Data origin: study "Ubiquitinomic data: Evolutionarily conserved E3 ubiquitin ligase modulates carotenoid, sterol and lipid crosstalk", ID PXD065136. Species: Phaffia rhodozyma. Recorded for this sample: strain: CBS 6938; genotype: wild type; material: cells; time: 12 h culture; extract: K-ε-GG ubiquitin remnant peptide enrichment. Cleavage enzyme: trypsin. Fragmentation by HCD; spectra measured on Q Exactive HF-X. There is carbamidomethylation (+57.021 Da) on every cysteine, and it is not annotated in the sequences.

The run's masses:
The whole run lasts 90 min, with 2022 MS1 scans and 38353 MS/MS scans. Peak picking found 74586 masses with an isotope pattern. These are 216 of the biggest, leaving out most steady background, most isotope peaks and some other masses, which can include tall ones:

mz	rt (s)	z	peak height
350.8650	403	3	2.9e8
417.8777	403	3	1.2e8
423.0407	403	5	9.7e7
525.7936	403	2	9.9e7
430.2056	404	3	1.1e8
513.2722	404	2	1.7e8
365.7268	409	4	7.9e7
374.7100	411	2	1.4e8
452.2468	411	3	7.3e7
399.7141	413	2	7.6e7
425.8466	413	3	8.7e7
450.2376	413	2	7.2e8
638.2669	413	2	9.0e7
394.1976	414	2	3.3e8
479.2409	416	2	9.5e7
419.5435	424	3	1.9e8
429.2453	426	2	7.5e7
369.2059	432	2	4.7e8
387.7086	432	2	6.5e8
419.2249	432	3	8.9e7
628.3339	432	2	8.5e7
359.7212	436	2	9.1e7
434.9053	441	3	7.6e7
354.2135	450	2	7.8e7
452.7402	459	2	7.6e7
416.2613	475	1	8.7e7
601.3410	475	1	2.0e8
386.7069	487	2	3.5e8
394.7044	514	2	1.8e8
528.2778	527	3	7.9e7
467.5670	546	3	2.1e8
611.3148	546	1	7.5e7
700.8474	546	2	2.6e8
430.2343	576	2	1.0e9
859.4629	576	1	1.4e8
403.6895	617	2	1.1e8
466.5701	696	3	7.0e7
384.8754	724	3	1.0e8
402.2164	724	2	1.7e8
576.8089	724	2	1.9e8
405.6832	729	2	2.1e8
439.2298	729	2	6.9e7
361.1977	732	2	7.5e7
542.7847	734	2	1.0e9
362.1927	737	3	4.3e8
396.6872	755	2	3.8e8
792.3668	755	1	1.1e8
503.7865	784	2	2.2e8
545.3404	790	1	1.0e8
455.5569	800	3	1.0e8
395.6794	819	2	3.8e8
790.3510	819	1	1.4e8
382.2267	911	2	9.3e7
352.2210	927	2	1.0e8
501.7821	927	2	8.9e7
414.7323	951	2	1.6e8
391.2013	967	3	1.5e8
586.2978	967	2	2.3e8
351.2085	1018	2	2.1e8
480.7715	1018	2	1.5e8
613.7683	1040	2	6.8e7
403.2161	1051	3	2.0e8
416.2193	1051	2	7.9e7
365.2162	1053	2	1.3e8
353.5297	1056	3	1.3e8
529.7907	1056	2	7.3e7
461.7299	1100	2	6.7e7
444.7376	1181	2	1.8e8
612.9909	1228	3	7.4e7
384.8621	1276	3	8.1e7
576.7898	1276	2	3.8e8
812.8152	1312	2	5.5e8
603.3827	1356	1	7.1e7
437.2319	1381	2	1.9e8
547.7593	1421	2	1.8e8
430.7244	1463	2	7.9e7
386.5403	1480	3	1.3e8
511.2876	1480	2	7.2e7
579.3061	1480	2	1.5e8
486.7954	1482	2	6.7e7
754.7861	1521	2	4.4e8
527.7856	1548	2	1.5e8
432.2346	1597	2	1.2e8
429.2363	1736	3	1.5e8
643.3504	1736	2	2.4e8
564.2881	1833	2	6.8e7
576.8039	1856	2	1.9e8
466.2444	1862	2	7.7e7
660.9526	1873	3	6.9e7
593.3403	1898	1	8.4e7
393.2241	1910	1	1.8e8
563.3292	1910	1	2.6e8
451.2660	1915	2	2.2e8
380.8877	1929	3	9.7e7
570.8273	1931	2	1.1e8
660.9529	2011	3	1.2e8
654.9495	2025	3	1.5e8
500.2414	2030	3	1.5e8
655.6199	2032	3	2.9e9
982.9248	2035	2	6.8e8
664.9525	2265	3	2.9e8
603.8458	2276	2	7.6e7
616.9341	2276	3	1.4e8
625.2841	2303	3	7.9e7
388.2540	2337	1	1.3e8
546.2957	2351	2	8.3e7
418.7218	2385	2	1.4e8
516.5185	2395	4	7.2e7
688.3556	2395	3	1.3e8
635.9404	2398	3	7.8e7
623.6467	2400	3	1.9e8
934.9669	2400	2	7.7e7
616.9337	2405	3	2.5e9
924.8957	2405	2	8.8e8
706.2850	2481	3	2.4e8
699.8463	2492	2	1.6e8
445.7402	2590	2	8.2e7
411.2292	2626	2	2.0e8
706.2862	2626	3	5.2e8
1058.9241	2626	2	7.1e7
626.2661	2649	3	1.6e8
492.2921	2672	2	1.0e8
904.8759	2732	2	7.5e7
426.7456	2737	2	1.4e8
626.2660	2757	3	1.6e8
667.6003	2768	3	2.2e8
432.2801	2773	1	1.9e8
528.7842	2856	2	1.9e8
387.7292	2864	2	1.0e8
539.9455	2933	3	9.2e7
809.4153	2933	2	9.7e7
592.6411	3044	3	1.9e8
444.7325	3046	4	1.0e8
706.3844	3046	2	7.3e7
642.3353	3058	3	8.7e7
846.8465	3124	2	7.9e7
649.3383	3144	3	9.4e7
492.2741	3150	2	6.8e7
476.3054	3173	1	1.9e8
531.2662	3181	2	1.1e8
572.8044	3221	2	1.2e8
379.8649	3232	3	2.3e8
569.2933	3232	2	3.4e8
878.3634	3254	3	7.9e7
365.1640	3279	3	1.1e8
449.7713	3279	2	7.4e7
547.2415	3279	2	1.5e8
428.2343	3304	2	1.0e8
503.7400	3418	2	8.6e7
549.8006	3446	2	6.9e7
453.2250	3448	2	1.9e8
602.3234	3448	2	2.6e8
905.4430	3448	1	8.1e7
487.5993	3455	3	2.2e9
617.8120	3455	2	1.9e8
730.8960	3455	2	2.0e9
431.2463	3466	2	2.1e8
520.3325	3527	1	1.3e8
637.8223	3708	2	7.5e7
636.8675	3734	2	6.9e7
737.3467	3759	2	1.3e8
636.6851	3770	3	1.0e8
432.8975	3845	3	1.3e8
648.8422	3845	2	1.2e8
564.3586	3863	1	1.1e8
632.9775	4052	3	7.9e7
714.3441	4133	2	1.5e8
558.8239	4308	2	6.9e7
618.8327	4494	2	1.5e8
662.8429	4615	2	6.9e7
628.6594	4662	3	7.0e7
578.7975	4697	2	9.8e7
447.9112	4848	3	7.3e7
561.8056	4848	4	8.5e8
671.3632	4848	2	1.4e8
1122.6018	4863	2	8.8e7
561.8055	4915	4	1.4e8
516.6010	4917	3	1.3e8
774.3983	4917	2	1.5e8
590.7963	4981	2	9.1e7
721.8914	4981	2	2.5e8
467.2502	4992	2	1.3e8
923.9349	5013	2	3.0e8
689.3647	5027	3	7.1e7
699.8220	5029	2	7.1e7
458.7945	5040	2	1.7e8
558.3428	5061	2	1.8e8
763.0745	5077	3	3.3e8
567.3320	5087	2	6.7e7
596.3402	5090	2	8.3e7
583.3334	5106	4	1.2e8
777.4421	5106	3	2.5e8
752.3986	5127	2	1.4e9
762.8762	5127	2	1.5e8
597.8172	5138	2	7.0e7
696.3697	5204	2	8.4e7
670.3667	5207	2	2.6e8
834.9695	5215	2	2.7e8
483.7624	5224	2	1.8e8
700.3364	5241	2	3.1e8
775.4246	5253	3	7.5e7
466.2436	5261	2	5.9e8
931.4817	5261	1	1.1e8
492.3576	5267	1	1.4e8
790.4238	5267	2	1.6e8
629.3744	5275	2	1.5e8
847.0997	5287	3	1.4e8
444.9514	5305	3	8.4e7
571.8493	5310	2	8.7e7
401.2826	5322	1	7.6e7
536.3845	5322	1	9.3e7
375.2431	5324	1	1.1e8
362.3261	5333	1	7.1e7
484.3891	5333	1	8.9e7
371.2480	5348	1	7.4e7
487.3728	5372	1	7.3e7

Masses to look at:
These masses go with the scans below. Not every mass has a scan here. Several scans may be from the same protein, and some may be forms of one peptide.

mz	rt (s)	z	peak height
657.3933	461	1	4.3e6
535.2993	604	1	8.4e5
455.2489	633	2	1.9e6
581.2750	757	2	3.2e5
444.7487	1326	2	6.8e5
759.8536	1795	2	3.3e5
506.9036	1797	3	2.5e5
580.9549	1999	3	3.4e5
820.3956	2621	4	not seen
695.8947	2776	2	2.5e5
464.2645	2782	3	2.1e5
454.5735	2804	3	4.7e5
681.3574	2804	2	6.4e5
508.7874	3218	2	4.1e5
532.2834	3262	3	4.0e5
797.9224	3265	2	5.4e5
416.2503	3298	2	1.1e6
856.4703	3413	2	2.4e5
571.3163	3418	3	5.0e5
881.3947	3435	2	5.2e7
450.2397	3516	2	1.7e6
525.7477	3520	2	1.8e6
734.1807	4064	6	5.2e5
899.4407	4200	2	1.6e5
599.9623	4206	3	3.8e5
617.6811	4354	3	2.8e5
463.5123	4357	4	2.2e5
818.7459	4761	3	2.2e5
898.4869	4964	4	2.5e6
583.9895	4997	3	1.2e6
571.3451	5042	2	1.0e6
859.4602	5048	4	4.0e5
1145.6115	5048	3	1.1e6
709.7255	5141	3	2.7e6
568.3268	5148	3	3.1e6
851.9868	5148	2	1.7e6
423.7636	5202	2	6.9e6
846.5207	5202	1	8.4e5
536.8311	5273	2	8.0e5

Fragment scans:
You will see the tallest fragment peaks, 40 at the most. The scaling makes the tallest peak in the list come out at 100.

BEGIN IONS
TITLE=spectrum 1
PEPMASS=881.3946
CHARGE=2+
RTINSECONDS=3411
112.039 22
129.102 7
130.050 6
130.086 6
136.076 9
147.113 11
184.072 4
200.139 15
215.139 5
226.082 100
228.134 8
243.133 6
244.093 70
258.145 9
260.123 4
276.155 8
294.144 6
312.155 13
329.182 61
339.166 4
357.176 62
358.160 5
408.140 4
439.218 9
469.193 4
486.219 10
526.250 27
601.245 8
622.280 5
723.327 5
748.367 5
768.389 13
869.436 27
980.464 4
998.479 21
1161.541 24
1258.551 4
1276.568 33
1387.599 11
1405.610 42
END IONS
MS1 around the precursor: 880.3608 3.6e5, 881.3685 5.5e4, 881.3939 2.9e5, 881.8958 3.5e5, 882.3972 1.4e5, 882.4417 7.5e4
Fragment ions: 129.102 y(1)-18, 130.050 b(1), 130.086 y(1)-17, 136.076 immonium Y, 147.113 y(1), 200.139 int NI-28, 215.139 int IE-28, 226.082 b(2)-18, 228.134 int NI, 243.133 int IE, 244.093 b(2), 258.145 y(2)-18, 276.155 y(2), 329.182 a(3), 339.166 b(3)-18, 357.176 b(3), 358.160 int IED, 408.140 int EDY, 439.218 y(3), 469.193 b(4)-17, 486.219 b(4), 526.250 y(4), 601.245 b(5), 622.280 int K[+114.0429]SYE, 768.389 y(5), 869.436 y(6), 980.464 y(7)-18, 998.479 y(7), 1161.541 y(8), 1258.551 y(9)-18, 1276.568 y(9), 1387.599 y(10)-18, 1405.610 y(10)
Peptide candidates:
1. [+42.0106]-SNIEDYETK[+114.0429]SYEK (99%)

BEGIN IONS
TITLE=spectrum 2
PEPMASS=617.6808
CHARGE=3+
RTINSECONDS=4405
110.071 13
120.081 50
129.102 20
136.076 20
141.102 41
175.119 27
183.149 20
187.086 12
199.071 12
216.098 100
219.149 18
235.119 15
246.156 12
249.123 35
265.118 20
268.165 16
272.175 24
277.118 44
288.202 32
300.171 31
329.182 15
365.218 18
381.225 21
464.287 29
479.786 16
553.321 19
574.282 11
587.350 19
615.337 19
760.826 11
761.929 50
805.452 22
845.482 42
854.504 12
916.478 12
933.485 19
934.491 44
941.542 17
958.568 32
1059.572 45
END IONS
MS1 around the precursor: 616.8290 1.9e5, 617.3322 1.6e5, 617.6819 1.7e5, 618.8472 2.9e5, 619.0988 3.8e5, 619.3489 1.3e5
Fragment ions: 110.071 immonium H, 129.102 y(1)-18, 136.076 immonium Y, 199.071 b(2)-17, 216.098 b(2), 268.165 int PAV, 329.182 b(3), 365.218 int PPAV, 381.225 y(3), 464.287 int PPAVV, 615.337 y(5), 761.929 y(14)^2+, 1059.572 y(9)
Peptide candidates:
1. SQLPPAVVPYLAPHPHK (90%)

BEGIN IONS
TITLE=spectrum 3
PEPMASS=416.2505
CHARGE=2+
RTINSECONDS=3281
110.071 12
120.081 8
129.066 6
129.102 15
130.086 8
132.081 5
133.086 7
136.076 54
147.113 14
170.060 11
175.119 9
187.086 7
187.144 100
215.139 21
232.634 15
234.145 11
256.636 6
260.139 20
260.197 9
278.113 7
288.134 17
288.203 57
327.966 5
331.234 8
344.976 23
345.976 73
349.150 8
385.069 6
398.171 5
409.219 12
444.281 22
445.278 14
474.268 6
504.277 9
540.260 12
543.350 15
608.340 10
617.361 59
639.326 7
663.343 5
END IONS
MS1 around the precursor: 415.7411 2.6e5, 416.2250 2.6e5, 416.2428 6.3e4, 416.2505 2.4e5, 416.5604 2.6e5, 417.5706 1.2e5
Fragment ions: 175.119 y(1), 187.144 a(2), 215.139 b(2), 288.203 y(2), 504.277 y(4), 617.361 y(5)
Peptide candidates:
1. TILTDIR (40%)
2. ITISEIR (5%)
3. other (55%)
The fragments do not clearly separate these candidates.

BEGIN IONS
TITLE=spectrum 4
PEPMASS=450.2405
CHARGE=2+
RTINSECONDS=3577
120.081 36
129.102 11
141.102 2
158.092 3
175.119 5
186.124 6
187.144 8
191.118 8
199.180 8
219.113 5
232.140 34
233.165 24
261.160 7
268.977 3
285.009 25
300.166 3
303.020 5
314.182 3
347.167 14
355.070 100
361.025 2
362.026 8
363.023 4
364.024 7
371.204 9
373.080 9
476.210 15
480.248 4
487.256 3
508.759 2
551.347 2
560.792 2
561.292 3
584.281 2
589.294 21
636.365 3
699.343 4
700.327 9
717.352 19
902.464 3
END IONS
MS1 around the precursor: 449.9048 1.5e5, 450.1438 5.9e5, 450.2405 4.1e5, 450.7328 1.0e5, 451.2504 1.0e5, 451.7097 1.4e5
Fragment ions: none made
Peptide candidates: unidentified

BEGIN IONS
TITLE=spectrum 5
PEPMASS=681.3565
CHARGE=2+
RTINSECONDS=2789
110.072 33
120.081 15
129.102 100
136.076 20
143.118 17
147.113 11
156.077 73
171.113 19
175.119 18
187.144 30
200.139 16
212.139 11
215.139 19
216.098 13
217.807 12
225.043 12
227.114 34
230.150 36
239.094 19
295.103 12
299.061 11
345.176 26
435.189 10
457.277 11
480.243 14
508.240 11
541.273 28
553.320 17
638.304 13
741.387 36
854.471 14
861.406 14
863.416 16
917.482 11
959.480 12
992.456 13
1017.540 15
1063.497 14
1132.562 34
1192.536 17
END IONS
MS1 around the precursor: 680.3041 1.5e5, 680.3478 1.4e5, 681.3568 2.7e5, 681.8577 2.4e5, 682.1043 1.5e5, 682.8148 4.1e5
Fragment ions: 110.072 immonium H, 136.076 immonium Y, 143.118 int VA-28, 156.077 y(1), 171.113 int VA, 187.144 int LT-28, 212.139 b(2)-18, 215.139 int LT, 216.098 int SQ, 227.114 y(2), 230.150 b(2), 345.176 b(3), 480.243 a(4), 508.240 b(4), 541.273 y(5), 741.387 y(7), 854.471 y(8), 1017.540 y(9), 1132.562 y(10)
Peptide candidates:
1. TKDYLTVSQVAH (99%)

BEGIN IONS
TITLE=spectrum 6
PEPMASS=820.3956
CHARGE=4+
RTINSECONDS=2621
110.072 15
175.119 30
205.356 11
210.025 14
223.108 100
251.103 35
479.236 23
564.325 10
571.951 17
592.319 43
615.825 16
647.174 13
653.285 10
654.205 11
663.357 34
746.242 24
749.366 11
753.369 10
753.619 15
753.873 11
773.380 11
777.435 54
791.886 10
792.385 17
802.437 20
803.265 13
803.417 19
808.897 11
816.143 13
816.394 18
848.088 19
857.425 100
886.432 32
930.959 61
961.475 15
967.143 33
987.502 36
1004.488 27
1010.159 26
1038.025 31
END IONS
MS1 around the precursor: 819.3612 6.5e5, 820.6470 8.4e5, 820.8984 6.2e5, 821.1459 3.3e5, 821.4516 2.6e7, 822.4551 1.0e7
Fragment ions: 110.072 immonium H, 175.119 y(1), 223.108 a(2), 251.103 b(2), 571.951 y(15)^3+, 615.825 y(10)^2+, 653.285 b(11)^2+, 773.380 y(13)^2+, 808.897 y(14)^2+, 816.143 prec-17^4+, 816.394 prec-17^4+ 13C, 848.088 y(23)^3+, 857.425 y(15)^2+, 886.432 y(24)^3+, 930.959 y(16)^2+, 967.143 y(25)^3+, 1010.159 y(26)^3+, 1038.025 y(18)^2+
Peptide candidates:
1. SYEK[+114.0429]DTGATHTIFPAGEESRPEAQHLHR (90%)

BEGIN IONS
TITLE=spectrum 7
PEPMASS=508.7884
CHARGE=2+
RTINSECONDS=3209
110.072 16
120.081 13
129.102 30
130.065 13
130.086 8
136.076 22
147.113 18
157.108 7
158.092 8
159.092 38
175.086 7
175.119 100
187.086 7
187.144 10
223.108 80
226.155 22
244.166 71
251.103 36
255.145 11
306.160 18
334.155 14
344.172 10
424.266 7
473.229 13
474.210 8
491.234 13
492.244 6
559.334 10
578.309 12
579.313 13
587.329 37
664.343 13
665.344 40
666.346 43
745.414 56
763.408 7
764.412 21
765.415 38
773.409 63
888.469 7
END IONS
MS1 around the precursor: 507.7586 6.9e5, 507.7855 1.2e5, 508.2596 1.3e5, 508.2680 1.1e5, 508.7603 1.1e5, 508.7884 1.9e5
Fragment ions: 129.102 y(1)-18, 130.086 y(1)-17, 136.076 immonium Y, 147.113 y(1), 159.092 immonium W, 226.155 y(2)-18, 244.166 y(2), 424.266 b(4), 559.334 a(5), 587.329 b(5), 745.414 a(6), 763.408 y(6), 773.409 b(6)
Peptide candidates:
1. RPGLYWPK (99%)

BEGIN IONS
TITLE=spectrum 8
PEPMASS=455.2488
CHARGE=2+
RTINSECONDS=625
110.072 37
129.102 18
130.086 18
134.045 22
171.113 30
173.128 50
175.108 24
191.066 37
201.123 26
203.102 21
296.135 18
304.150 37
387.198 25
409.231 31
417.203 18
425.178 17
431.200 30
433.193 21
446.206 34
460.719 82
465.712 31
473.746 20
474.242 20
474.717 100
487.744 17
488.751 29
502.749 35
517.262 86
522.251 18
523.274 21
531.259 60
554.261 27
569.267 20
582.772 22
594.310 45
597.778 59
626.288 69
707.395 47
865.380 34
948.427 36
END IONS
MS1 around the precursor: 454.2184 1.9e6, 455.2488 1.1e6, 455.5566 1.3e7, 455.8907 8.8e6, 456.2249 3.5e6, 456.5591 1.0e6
Fragment ions: 110.072 immonium H, 175.108 a(2), 203.102 b(2), 409.231 y(3), 523.274 y(4), 594.310 y(5), 707.395 y(6)
Peptide candidates:
1. TTLANPHR (98%)

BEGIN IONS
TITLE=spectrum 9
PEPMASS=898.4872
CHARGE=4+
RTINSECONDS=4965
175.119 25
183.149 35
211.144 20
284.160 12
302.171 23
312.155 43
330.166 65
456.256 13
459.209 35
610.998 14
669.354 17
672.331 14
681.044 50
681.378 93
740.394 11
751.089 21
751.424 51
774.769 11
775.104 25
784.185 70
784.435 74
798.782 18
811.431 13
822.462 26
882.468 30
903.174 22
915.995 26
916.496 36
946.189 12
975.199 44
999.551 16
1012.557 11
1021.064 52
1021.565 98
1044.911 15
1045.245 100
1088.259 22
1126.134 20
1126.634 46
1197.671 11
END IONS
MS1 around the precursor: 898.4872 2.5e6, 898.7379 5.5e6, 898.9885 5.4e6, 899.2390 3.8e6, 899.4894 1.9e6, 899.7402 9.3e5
Fragment ions: 175.119 y(1), 302.171 a(3), 312.155 b(3)-18, 330.166 b(3), 456.256 int K[+114.0429]AAA, 459.209 b(4), 610.998 y(16)^3+, 669.354 int PISEK[+114.0429], 681.044 y(18)^3+, 681.378 y(18)^3+ 13C, 740.394 int PISEK[+114.0429]A, 751.089 y(20)^3+, 751.424 y(20)^3+ 13C, 774.769 y(21)^3+, 775.104 y(21)^3+ 13C, 915.995 y(16)^2+, 916.496 y(16)^2+ 13C, 1012.557 y(27)^3+, 1021.064 y(18)^2+, 1021.565 y(18)^2+ 13C, 1044.911 y(28)^3+, 1126.134 y(20)^2+, 1126.634 y(20)^2+ 13C
Peptide candidates:
1. [+42.0106]-SSIEPISEK[+114.0429]AAAPIPLPTSSRPTPTTYTPLRR (90%)

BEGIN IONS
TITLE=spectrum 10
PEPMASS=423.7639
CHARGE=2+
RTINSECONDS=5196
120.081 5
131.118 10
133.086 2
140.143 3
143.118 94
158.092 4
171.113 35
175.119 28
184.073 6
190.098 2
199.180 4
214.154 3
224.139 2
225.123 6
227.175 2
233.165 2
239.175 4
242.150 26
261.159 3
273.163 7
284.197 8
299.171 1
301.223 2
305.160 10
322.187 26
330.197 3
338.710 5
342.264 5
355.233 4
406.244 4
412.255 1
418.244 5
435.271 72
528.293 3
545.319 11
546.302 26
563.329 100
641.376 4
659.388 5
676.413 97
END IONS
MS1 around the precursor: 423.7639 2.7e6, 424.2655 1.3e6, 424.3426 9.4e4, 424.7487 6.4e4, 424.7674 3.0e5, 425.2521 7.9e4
Fragment ions: 120.081 immonium F, 143.118 a(2), 158.092 y(1)-17, 171.113 b(2), 175.119 y(1), 199.180 int LL-28, 214.154 int LQ-28, 227.175 int LL, 233.165 int LF-28, 242.150 int LQ, 261.159 int LF, 284.197 b(3), 305.160 y(2)-17, 322.187 y(2), 330.197 y(5)-17^2+, 338.710 y(5)^2+, 355.233 int LLQ, 412.255 b(4), 418.244 y(3)-17, 435.271 y(3), 545.319 y(4)-18, 546.302 y(4)-17, 563.329 y(4), 659.388 y(5)-17, 676.413 y(5)
Peptide candidates:
1. GLLQLFR (90%)

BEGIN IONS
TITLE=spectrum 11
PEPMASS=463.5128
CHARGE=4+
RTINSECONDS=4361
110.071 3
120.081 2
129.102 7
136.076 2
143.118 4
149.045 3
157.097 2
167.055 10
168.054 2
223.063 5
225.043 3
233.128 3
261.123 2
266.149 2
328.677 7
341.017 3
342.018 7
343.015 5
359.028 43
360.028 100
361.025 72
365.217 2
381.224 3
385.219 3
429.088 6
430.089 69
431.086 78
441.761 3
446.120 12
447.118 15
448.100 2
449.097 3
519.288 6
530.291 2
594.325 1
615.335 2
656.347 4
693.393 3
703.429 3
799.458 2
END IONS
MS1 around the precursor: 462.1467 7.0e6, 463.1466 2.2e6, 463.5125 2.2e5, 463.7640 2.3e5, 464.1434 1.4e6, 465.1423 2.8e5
Fragment ions: 110.071 immonium H, 129.102 y(1)-18, 136.076 immonium Y, 381.224 y(3), 530.291 y(9)^2+, 594.325 b(6), 615.335 y(5), 693.393 b(7), 799.458 y(7)
Peptide candidates:
1. SQLPPAVVPYLAPHPHK (90%)

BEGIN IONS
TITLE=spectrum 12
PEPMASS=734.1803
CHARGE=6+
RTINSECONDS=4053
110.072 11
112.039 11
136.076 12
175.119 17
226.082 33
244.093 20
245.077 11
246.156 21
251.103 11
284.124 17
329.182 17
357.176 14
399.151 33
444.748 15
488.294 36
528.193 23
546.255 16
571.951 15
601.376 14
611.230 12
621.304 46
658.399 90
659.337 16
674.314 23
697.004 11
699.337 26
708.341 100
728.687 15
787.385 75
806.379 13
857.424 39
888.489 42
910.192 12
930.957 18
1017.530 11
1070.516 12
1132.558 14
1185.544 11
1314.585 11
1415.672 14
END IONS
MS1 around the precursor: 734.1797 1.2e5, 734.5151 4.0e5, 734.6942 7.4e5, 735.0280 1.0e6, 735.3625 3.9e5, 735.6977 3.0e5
Fragment ions: 110.072 immonium H, 136.076 immonium Y, 175.119 y(1), 226.082 b(2)-18, 244.093 b(2), 329.182 a(3), 357.176 b(3), 571.951 y(15)^3+, 857.424 y(15)^2+, 930.957 y(16)^2+
Peptide candidates:
1. [+42.0106]-SNIEDYETKSYEK[+114.0429]DTGATHTIFPAGEESRPEAQHLHR (30%)
2. [+42.0106]-SNIEDYETK[+114.0429]SYEKDTGATHTIFPAGEESRPEAQHLHR (30%)
3. other (40%)
The doubt is over which residue is modified.

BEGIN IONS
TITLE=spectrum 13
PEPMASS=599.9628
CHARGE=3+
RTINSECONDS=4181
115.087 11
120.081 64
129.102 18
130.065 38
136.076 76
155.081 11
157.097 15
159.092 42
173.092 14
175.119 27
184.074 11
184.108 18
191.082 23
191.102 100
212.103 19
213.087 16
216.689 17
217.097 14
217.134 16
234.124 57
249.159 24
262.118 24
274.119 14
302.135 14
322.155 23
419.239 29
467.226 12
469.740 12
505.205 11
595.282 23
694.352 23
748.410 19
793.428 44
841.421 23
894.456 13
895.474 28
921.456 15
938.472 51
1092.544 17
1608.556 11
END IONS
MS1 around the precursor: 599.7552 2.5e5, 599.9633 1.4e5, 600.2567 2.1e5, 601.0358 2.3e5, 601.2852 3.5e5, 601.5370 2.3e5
Fragment ions: 120.081 immonium F, 136.076 immonium Y, 159.092 immonium W, 175.119 y(1), 322.155 a(2), 467.226 y(3), 469.740 y(7)^2+, 595.282 y(4), 694.352 y(5), 841.421 y(6), 938.472 y(7), 1092.544 y(9)
Peptide candidates:
1. YWK[+114.0429]NPGPFVQYER (99%)

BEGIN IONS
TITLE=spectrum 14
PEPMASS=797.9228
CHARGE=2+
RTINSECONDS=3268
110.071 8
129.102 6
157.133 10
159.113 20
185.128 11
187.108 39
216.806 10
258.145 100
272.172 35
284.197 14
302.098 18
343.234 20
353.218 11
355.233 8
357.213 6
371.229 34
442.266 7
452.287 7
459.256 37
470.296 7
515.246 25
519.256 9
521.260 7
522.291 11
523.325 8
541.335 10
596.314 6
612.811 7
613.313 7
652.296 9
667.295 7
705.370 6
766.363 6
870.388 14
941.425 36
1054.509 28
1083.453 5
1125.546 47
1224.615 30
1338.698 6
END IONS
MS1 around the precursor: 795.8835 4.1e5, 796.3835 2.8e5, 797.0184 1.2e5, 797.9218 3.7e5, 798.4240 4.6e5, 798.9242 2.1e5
Fragment ions: 110.071 immonium H, 129.102 y(1)-18, 157.133 int AI-28, 159.113 a(2), 185.128 int AI, 187.108 b(2), 258.145 b(3), 284.197 int VAI, 343.234 a(4), 353.218 b(4)-18, 355.233 int AIVA, 371.229 b(4), 452.287 b(5)-18, 459.256 y(4), 470.296 b(5), 523.325 b(6)-18, 541.335 b(6), 596.314 y(5), 612.811 y(11)^2+, 613.313 y(11)^2+ 13C, 870.388 y(7), 941.425 y(8), 1054.509 y(9), 1125.546 y(10), 1224.615 y(11)
Peptide candidates:
1. SVAIVALACNHPNTK (99%)

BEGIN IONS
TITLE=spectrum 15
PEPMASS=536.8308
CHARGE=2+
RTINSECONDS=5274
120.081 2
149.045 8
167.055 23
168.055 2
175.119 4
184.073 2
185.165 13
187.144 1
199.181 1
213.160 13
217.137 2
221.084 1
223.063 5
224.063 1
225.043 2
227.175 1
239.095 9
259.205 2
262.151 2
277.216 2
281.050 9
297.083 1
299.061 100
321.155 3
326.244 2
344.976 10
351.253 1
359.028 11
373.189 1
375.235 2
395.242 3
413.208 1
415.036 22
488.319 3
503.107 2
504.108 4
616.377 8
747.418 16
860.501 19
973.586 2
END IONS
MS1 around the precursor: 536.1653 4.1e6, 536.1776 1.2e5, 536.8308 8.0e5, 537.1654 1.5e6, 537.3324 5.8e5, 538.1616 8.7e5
Fragment ions: 175.119 y(1), 185.165 a(2), 213.160 b(2), 262.151 y(2), 326.244 b(3), 373.189 int IMQ, 375.235 y(3), 488.319 y(4), 616.377 y(5), 747.418 y(6), 860.501 y(7), 973.586 y(8)
Peptide candidates:
1. VLIMQLLSR (99%)

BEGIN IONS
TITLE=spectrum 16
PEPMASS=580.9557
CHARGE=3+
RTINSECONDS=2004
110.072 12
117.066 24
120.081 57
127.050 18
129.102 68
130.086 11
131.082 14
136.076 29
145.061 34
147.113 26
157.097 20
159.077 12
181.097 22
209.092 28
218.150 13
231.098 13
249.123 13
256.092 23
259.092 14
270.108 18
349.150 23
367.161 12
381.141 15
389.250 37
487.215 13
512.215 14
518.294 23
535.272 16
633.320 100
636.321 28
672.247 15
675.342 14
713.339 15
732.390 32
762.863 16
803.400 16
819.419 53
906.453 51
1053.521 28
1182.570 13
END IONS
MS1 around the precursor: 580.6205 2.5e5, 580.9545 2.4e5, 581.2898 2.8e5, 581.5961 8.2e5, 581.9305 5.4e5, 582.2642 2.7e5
Fragment ions: 129.102 y(1)-18, 130.086 y(1)-17, 136.076 immonium Y, 147.113 y(1), 209.092 b(2)-18, 367.161 b(4)-18, 535.272 y(5), 636.321 y(6), 713.339 y(12)-17^2+
Peptide candidates:
1. EPASYLSNK[+114.0429]TSTAEK at M+1 (60%)
2. other (40%)

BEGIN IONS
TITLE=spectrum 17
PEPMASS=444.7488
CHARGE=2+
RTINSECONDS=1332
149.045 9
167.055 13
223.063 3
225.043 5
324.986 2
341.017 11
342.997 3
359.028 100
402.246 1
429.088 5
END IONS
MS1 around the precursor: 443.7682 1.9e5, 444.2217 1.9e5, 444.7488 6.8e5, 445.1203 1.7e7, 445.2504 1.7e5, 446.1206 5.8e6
Fragment ions: 402.246 y(4)
Peptide candidates:
1. GSSAALGVAR (60%)
2. other (40%)

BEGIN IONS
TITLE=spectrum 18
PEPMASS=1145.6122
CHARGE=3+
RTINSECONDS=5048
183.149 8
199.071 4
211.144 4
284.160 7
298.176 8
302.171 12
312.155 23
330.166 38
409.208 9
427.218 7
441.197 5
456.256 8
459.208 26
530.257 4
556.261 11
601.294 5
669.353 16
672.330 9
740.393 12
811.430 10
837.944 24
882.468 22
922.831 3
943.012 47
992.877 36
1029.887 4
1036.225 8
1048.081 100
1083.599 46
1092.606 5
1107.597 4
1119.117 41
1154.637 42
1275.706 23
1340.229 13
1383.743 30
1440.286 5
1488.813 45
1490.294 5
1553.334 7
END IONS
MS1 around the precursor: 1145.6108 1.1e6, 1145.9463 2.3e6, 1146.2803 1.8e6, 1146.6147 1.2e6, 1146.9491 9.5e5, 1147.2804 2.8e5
Compared with scan 9, this peptide measures about 156.10 Da lighter. Shared peaks include that scan's b(3) and b(4). Shifted by that mass, divided by the ion's charge: scan 9's y(16)^2+ to 837.944 (y(15)^2+ here), y(18)^2+ to 943.012 (y(17)^2+ here), y(20)^2+ to 1048.081 (y(19)^2+ here).
Fragment ions: 183.149 int PI-28, 199.071 b(2)-18, 211.144 int PI, 298.176 int PIS, 302.171 a(3), 312.155 b(3)-18, 330.166 b(3), 427.218 int SIEP, 441.197 b(4)-18, 456.256 int K[+114.0429]AAA, 459.208 b(4), 530.257 int SEK[+114.0429]A, 556.261 b(5), 669.353 int PISEK[+114.0429], 740.393 int PISEK[+114.0429]A, 837.944 y(15)^2+, 943.012 y(17)^2+, 1048.081 y(19)^2+, 1083.599 y(20)^2+, 1119.117 y(21)^2+, 1154.637 y(22)^2+, 1275.706 y(23)^2+, 1340.229 y(24)^2+, 1383.743 y(25)^2+, 1440.286 y(26)^2+, 1488.813 y(27)^2+, 1553.334 y(28)^2+
Peptide candidates:
1. [+42.0106]-SSIEPISEK[+114.0429]AAAPIPLPTSSRPTPTTYTPLR (90%)

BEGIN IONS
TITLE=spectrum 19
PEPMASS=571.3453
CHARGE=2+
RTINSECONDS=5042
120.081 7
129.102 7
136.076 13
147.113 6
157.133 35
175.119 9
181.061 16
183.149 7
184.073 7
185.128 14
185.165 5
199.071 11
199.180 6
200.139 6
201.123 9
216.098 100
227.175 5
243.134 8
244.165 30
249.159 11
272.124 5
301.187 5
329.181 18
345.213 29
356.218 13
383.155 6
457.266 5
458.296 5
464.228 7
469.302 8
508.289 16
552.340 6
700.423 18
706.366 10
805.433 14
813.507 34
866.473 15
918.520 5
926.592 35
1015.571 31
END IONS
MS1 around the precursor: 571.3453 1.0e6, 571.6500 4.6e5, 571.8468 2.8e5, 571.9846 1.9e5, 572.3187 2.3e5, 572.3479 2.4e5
Fragment ions: 129.102 y(1)-18, 147.113 y(1), 199.071 b(2)-17, 199.180 int IL-28, 216.098 b(2), 227.175 int IL, 243.134 int LE, 244.165 y(2), 301.187 a(3), 329.181 b(3), 345.213 y(3), 356.218 int ILE, 457.266 int ELIT, 458.296 y(4), 469.302 int ILEL, 700.423 y(6), 813.507 y(7), 926.592 y(8)
Peptide candidates:
1. SQILELITPK (99%)

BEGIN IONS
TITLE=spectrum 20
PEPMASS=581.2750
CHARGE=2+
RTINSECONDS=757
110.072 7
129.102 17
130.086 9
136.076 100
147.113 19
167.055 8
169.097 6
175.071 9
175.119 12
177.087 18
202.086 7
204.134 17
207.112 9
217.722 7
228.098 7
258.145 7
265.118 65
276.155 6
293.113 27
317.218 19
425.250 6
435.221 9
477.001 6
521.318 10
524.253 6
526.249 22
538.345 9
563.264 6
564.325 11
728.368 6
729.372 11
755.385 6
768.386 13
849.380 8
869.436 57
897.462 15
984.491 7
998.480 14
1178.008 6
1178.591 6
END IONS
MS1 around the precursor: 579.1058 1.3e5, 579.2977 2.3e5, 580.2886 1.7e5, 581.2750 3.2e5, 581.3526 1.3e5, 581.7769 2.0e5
Against scan 1, this peptide measures about 600.24 Da lighter. The peaks in common include that scan's y(1), y(2), y(4), y(5), y(6) and y(7).
Fragment ions: 129.102 y(1)-18, 130.086 y(1)-17, 136.076 immonium Y, 147.113 y(1), 258.145 y(2)-18, 265.118 a(2), 276.155 y(2), 293.113 b(2), 435.221 y(6)^2+, 526.249 y(4), 768.386 y(5), 869.436 y(6), 998.480 y(7)
Peptide candidates:
1. YETK[+114.0429]SYEK (99%)

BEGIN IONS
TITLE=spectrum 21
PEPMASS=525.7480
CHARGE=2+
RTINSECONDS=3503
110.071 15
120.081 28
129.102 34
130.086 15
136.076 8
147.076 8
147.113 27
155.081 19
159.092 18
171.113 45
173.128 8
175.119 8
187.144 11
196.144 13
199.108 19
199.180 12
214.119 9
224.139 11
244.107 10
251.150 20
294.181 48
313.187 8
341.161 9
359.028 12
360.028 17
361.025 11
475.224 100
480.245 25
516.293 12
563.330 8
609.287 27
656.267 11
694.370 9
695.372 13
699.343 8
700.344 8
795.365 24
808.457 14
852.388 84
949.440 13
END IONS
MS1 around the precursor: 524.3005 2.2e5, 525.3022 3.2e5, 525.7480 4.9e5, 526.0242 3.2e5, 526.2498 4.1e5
Fragment ions: 120.081 immonium F, 129.102 y(1)-18, 130.086 y(1)-17, 147.113 y(1), 155.081 int PG, 159.092 immonium W, 171.113 a(2), 199.108 b(2), 244.107 int GW, 294.181 y(2), 341.161 int PGW, 475.224 y(8)^2+, 480.245 y(4), 609.287 y(5), 656.267 int PGWEGE, 795.365 y(6), 852.388 y(7), 949.440 y(8)
Peptide candidates:
1. TPGWEGEFK (99%)

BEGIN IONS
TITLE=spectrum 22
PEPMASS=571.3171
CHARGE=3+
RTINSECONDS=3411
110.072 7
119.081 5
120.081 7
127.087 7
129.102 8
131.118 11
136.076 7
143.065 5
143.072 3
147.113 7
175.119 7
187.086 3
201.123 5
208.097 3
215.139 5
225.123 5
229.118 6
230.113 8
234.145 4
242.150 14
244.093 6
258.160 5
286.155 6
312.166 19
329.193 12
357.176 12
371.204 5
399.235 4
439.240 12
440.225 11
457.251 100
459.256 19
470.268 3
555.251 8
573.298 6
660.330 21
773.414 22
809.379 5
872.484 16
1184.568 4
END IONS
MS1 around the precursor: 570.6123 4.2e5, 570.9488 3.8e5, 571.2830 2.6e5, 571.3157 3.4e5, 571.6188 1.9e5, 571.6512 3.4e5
Fragment ions: 129.102 y(1)-18, 147.113 y(1), 225.123 b(2)-17, 242.150 b(2), 357.176 b(3), 371.204 int AGK[+114.0429], 399.235 int GK[+114.0429]V, 459.256 y(4), 470.268 int AGK[+114.0429]V, 573.298 y(5), 660.330 y(6), 773.414 y(7), 872.484 y(8)
Peptide candidates:
1. LQDLAGK[+114.0429]VLSNPSQK (99%)

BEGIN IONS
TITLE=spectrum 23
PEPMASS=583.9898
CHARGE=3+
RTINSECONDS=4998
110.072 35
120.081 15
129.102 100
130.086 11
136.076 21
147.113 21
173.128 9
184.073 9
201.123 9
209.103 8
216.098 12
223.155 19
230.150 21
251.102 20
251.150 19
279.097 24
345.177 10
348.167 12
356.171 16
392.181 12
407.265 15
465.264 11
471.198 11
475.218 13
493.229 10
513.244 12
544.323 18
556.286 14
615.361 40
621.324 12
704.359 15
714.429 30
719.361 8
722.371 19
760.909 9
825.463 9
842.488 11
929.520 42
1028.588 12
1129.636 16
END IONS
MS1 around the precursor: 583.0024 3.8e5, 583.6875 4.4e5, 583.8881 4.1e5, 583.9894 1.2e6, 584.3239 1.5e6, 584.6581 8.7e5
Compared with scan 5, this peptide measures about 388.25 Da heavier. The peaks in common include that scan's b(2) and b(3). Moved by the same mass: scan 5's y(1) to 544.323 (y(4) here), y(2) to 615.361 (y(5) here), y(5) to 929.520 (y(8) here), y(7) to 1129.636 (y(10) here).
Fragment ions: 110.072 immonium H, 120.081 immonium F, 129.102 y(1)-18, 130.086 y(1)-17, 136.076 immonium Y, 147.113 y(1), 173.128 int TV-28, 201.123 int TV, 209.103 int AH, 216.098 int SQ, 230.150 b(2), 251.102 int DY-28, 279.097 int DY, 345.177 b(3), 356.171 int AHF, 392.181 int DYL, 407.265 y(3), 465.264 y(8)^2+, 493.229 int DYLT, 544.323 y(4), 615.361 y(5), 621.324 b(5), 704.359 b(6)-18, 714.429 y(6), 722.371 b(6), 760.909 y(13)^2+, 825.463 y(7)-17, 842.488 y(7), 929.520 y(8), 1028.588 y(9), 1129.636 y(10)
Peptide candidates:
1. TKDYLTVSQVAHFLK (99%)

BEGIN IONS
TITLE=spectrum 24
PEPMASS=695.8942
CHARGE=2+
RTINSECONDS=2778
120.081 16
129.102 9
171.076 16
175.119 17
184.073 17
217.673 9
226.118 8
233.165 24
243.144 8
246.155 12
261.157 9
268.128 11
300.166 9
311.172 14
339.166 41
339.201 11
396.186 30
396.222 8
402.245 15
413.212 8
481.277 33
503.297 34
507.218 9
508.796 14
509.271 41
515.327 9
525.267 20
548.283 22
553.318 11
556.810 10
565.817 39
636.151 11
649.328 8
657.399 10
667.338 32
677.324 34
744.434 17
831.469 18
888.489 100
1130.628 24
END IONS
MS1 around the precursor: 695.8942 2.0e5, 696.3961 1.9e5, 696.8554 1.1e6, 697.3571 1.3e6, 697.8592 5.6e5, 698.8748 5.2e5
Fragment ions: 120.081 immonium F, 175.119 y(1), 233.165 a(2), 246.155 y(2), 261.157 b(2), 300.166 int K[+114.0429]G, 402.245 y(4), 503.297 b(3), 515.327 y(5), 556.810 y(11)-18^2+, 565.817 y(11)^2+, 657.399 y(7), 744.434 y(8), 831.469 y(9), 888.489 y(10), 1130.628 y(11)
Peptide candidates:
1. FLK[+114.0429]GSSAALGVAR (99%)

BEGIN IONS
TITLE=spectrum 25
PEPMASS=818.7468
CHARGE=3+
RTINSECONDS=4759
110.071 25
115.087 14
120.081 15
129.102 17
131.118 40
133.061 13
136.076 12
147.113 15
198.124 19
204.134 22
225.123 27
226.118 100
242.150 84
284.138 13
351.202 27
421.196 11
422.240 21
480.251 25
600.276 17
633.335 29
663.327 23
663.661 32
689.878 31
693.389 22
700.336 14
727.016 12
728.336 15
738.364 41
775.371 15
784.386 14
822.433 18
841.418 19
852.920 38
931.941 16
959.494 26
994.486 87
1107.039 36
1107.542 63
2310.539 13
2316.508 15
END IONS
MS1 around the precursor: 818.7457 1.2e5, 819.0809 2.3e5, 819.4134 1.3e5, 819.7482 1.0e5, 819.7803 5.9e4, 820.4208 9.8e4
Fragment ions: 110.071 immonium H, 120.081 immonium F, 129.102 y(1)-18, 136.076 immonium Y, 147.113 y(1), 198.124 int QP-28, 204.134 y(2), 225.123 b(2)-17, 226.118 int QP, 242.150 b(2), 284.138 int PW, 351.202 y(3), 421.196 int PWH, 422.240 y(4), 480.251 y(9)^2+, 693.389 y(7), 738.364 y(20)^3+, 784.386 y(15)^2+, 822.433 y(8), 852.920 y(16)^2+, 959.494 y(9), 994.486 y(18)^2+, 1107.039 y(20)^2+, 1107.542 y(20)^2+ 13C
Peptide candidates:
1. LQPQPWHGSSTYLHESALAFGK (99%)

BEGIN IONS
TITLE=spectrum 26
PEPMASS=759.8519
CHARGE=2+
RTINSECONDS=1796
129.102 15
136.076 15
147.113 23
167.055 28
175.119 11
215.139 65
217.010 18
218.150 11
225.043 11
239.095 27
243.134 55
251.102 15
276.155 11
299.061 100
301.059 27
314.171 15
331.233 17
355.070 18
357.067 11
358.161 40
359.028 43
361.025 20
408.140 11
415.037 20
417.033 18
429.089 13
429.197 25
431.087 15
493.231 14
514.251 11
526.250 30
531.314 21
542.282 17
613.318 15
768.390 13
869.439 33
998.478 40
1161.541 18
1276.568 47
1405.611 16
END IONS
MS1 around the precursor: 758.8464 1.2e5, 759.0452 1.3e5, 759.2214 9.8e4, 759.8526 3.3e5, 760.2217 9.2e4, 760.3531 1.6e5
Compared with scan 20, this peptide measures about 357.15 Da heavier. Recurring here: scan 20's y(1), y(2), y(4), y(5), y(6) and y(7).
Fragment ions: 129.102 y(1)-18, 136.076 immonium Y, 147.113 y(1), 215.139 a(2), 243.134 b(2), 251.102 int SY, 276.155 y(2), 358.161 b(3), 408.140 int EDY, 526.250 y(4), 768.390 y(5), 869.439 y(6), 998.478 y(7), 1161.541 y(8), 1276.568 y(9), 1405.611 y(10)
Peptide candidates:
1. IEDYETK[+114.0429]SYEK (99%)

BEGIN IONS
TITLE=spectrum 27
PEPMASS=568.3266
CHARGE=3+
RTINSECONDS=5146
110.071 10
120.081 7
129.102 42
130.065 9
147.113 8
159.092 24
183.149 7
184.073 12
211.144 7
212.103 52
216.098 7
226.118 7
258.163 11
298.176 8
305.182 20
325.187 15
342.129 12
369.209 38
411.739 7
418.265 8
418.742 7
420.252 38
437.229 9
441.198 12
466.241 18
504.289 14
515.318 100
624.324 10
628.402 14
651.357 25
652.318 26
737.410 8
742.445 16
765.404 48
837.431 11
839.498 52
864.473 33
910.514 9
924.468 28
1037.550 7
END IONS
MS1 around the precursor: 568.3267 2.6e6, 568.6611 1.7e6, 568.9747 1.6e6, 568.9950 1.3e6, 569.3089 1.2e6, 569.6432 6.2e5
Fragment ions: 110.071 immonium H, 129.102 y(1)-18, 147.113 y(1), 159.092 immonium W, 183.149 int IP-28, 211.144 int IP, 212.103 int PN, 216.098 b(2), 258.163 y(5)^2+, 298.176 int PLS, 305.182 y(3), 325.187 int PNI, 411.739 y(8)-17^2+, 418.265 y(4), 420.252 y(8)^2+, 437.229 int LHW, 466.241 b(4), 515.318 y(5), 624.324 a(5), 628.402 y(6), 652.318 b(5), 737.410 a(6), 742.445 y(7), 765.404 b(6), 839.498 y(8), 864.473 b(7)
Peptide candidates:
1. SQLHWLVPNIPLSAK (99%)

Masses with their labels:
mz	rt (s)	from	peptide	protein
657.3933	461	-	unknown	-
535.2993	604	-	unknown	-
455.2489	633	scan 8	TTLANPHR	Carboxypeptidase s (A0A0F7ST41)
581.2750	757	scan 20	YETK[+114.0429]SYEK	Amino acid permease (A0A0F7SQ91)
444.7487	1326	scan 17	GSSAALGVAR (uncertain)	Two-component phosphorelay intermediate involved in MAP kinase cascade regulation (A0A0F7SV62), if the peptide is right
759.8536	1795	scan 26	IEDYETK[+114.0429]SYEK	Amino acid permease (A0A0F7SQ91)
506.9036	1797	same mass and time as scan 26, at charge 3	IEDYETK[+114.0429]SYEK	Amino acid permease (A0A0F7SQ91)
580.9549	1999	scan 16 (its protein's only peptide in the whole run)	EPASYLSNK[+114.0429]TSTAEK at M+1 (uncertain)	Predicted transporter (Major facilitator superfamily) (A0A0F7STV7), if the peptide is right (rests on one peptide)
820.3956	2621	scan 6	SYEK[+114.0429]DTGATHTIFPAGEESRPEAQHLHR	Amino acid permease (A0A0F7SQ91)
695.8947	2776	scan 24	FLK[+114.0429]GSSAALGVAR	Two-component phosphorelay intermediate involved in MAP kinase cascade regulation (A0A0F7SV62)
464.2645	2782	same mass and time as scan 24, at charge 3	FLK[+114.0429]GSSAALGVAR	Two-component phosphorelay intermediate involved in MAP kinase cascade regulation (A0A0F7SV62)
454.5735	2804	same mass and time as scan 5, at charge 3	TKDYLTVSQVAH	Two-component phosphorelay intermediate involved in MAP kinase cascade regulation (A0A0F7SV62)
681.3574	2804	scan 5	TKDYLTVSQVAH	Two-component phosphorelay intermediate involved in MAP kinase cascade regulation (A0A0F7SV62)
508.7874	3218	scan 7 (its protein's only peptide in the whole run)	RPGLYWPK	Inositol hexakisphosphate and diphosphoinositol-pentakisphosphate kinase (A0A0F7SLM3) (rests on one peptide)
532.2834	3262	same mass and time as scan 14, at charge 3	SVAIVALACNHPNTK	Protein SDA1 (A0A0F7SIR8)
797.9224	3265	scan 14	SVAIVALACNHPNTK	Protein SDA1 (A0A0F7SIR8)
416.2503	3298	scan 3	TILTDIR (only a guess)	Protein SDA1 (A0A0F7SIR8), if the peptide is right
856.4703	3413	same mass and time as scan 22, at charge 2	LQDLAGK[+114.0429]VLSNPSQK	Thioredoxin-like fold (A0A0F7SXW5)
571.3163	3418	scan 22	LQDLAGK[+114.0429]VLSNPSQK	Thioredoxin-like fold (A0A0F7SXW5)
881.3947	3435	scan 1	[+42.0106]-SNIEDYETK[+114.0429]SYEK	Amino acid permease (A0A0F7SQ91)
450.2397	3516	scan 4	unknown	-
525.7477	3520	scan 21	TPGWEGEFK	Phosphatidylethanolamine binding protein (A0A0F7SSZ6)
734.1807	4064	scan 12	[+42.0106]-SNIEDYETKSYEK[+114.0429]DTGATHTIFPAGEESRPEAQHLHR (only a guess)	Amino acid permease (A0A0F7SQ91), if the peptide is right
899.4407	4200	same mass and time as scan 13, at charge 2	YWK[+114.0429]NPGPFVQYER	Amino acid permease (A0A0F7SQ91)
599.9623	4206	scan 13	YWK[+114.0429]NPGPFVQYER	Amino acid permease (A0A0F7SQ91)
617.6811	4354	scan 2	SQLPPAVVPYLAPHPHK	Phosphatidylethanolamine binding protein (A0A0F7SSZ6)
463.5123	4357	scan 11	SQLPPAVVPYLAPHPHK	Phosphatidylethanolamine binding protein (A0A0F7SSZ6)
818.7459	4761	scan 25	LQPQPWHGSSTYLHESALAFGK	Thioredoxin-like fold (A0A0F7SXW5)
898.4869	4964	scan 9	[+42.0106]-SSIEPISEK[+114.0429]AAAPIPLPTSSRPTPTTYTPLRR	Carboxypeptidase s (A0A0F7ST41)
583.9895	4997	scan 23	TKDYLTVSQVAHFLK	Two-component phosphorelay intermediate involved in MAP kinase cascade regulation (A0A0F7SV62)
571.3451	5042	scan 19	SQILELITPK	Thioredoxin-like fold (A0A0F7SXW5)
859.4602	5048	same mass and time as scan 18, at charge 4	[+42.0106]-SSIEPISEK[+114.0429]AAAPIPLPTSSRPTPTTYTPLR	Carboxypeptidase s (A0A0F7ST41)
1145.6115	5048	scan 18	[+42.0106]-SSIEPISEK[+114.0429]AAAPIPLPTSSRPTPTTYTPLR	Carboxypeptidase s (A0A0F7ST41)
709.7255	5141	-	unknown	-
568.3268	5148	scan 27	SQLHWLVPNIPLSAK	Phosphatidylethanolamine binding protein (A0A0F7SSZ6)
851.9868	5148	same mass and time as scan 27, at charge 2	SQLHWLVPNIPLSAK	Phosphatidylethanolamine binding protein (A0A0F7SSZ6)
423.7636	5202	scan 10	GLLQLFR	Protein SDA1 (A0A0F7SIR8)
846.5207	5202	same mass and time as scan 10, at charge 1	GLLQLFR	Protein SDA1 (A0A0F7SIR8)
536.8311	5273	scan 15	VLIMQLLSR	Protein SDA1 (A0A0F7SIR8)

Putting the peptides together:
- Scans 1, 6, 13, 20 and 26: 5 peptides of Amino acid permease (A0A0F7SQ91, Phaffia rhodozyma). These scans cover residues 2-38 and 216-228 of its 542 residues. Scan 12 may belong here too.
- Scans 2, 11, 21 and 27: 3 peptides of Phosphatidylethanolamine binding protein (A0A0F7SSZ6, Phaffia rhodozyma). These scans cover residues 281-295, 315-331 and 454-462 of its 490 residues.
- Scans 5, 23 and 24: 3 peptides of Two-component phosphorelay intermediate involved in MAP kinase cascade regulation (A0A0F7SV62, Phaffia rhodozyma). These scans cover residues 81-105 of its 208 residues. Scan 17 may belong here too.
- Scans 8, 9 and 18: 3 peptides of Carboxypeptidase s (A0A0F7ST41, Phaffia rhodozyma). These scans cover residues 2-33 and 154-161 of its 595 residues.
- Scans 10, 14 and 15: 3 peptides of Protein SDA1 (A0A0F7SIR8, Phaffia rhodozyma). These scans cover residues 225-239, 345-353 and 464-470 of its 790 residues. Scan 3 may belong here too.
- Scans 19, 22 and 25: 3 peptides of Thioredoxin-like fold (A0A0F7SXW5, Phaffia rhodozyma). These scans cover residues 63-84 and 121-145 of its 205 residues.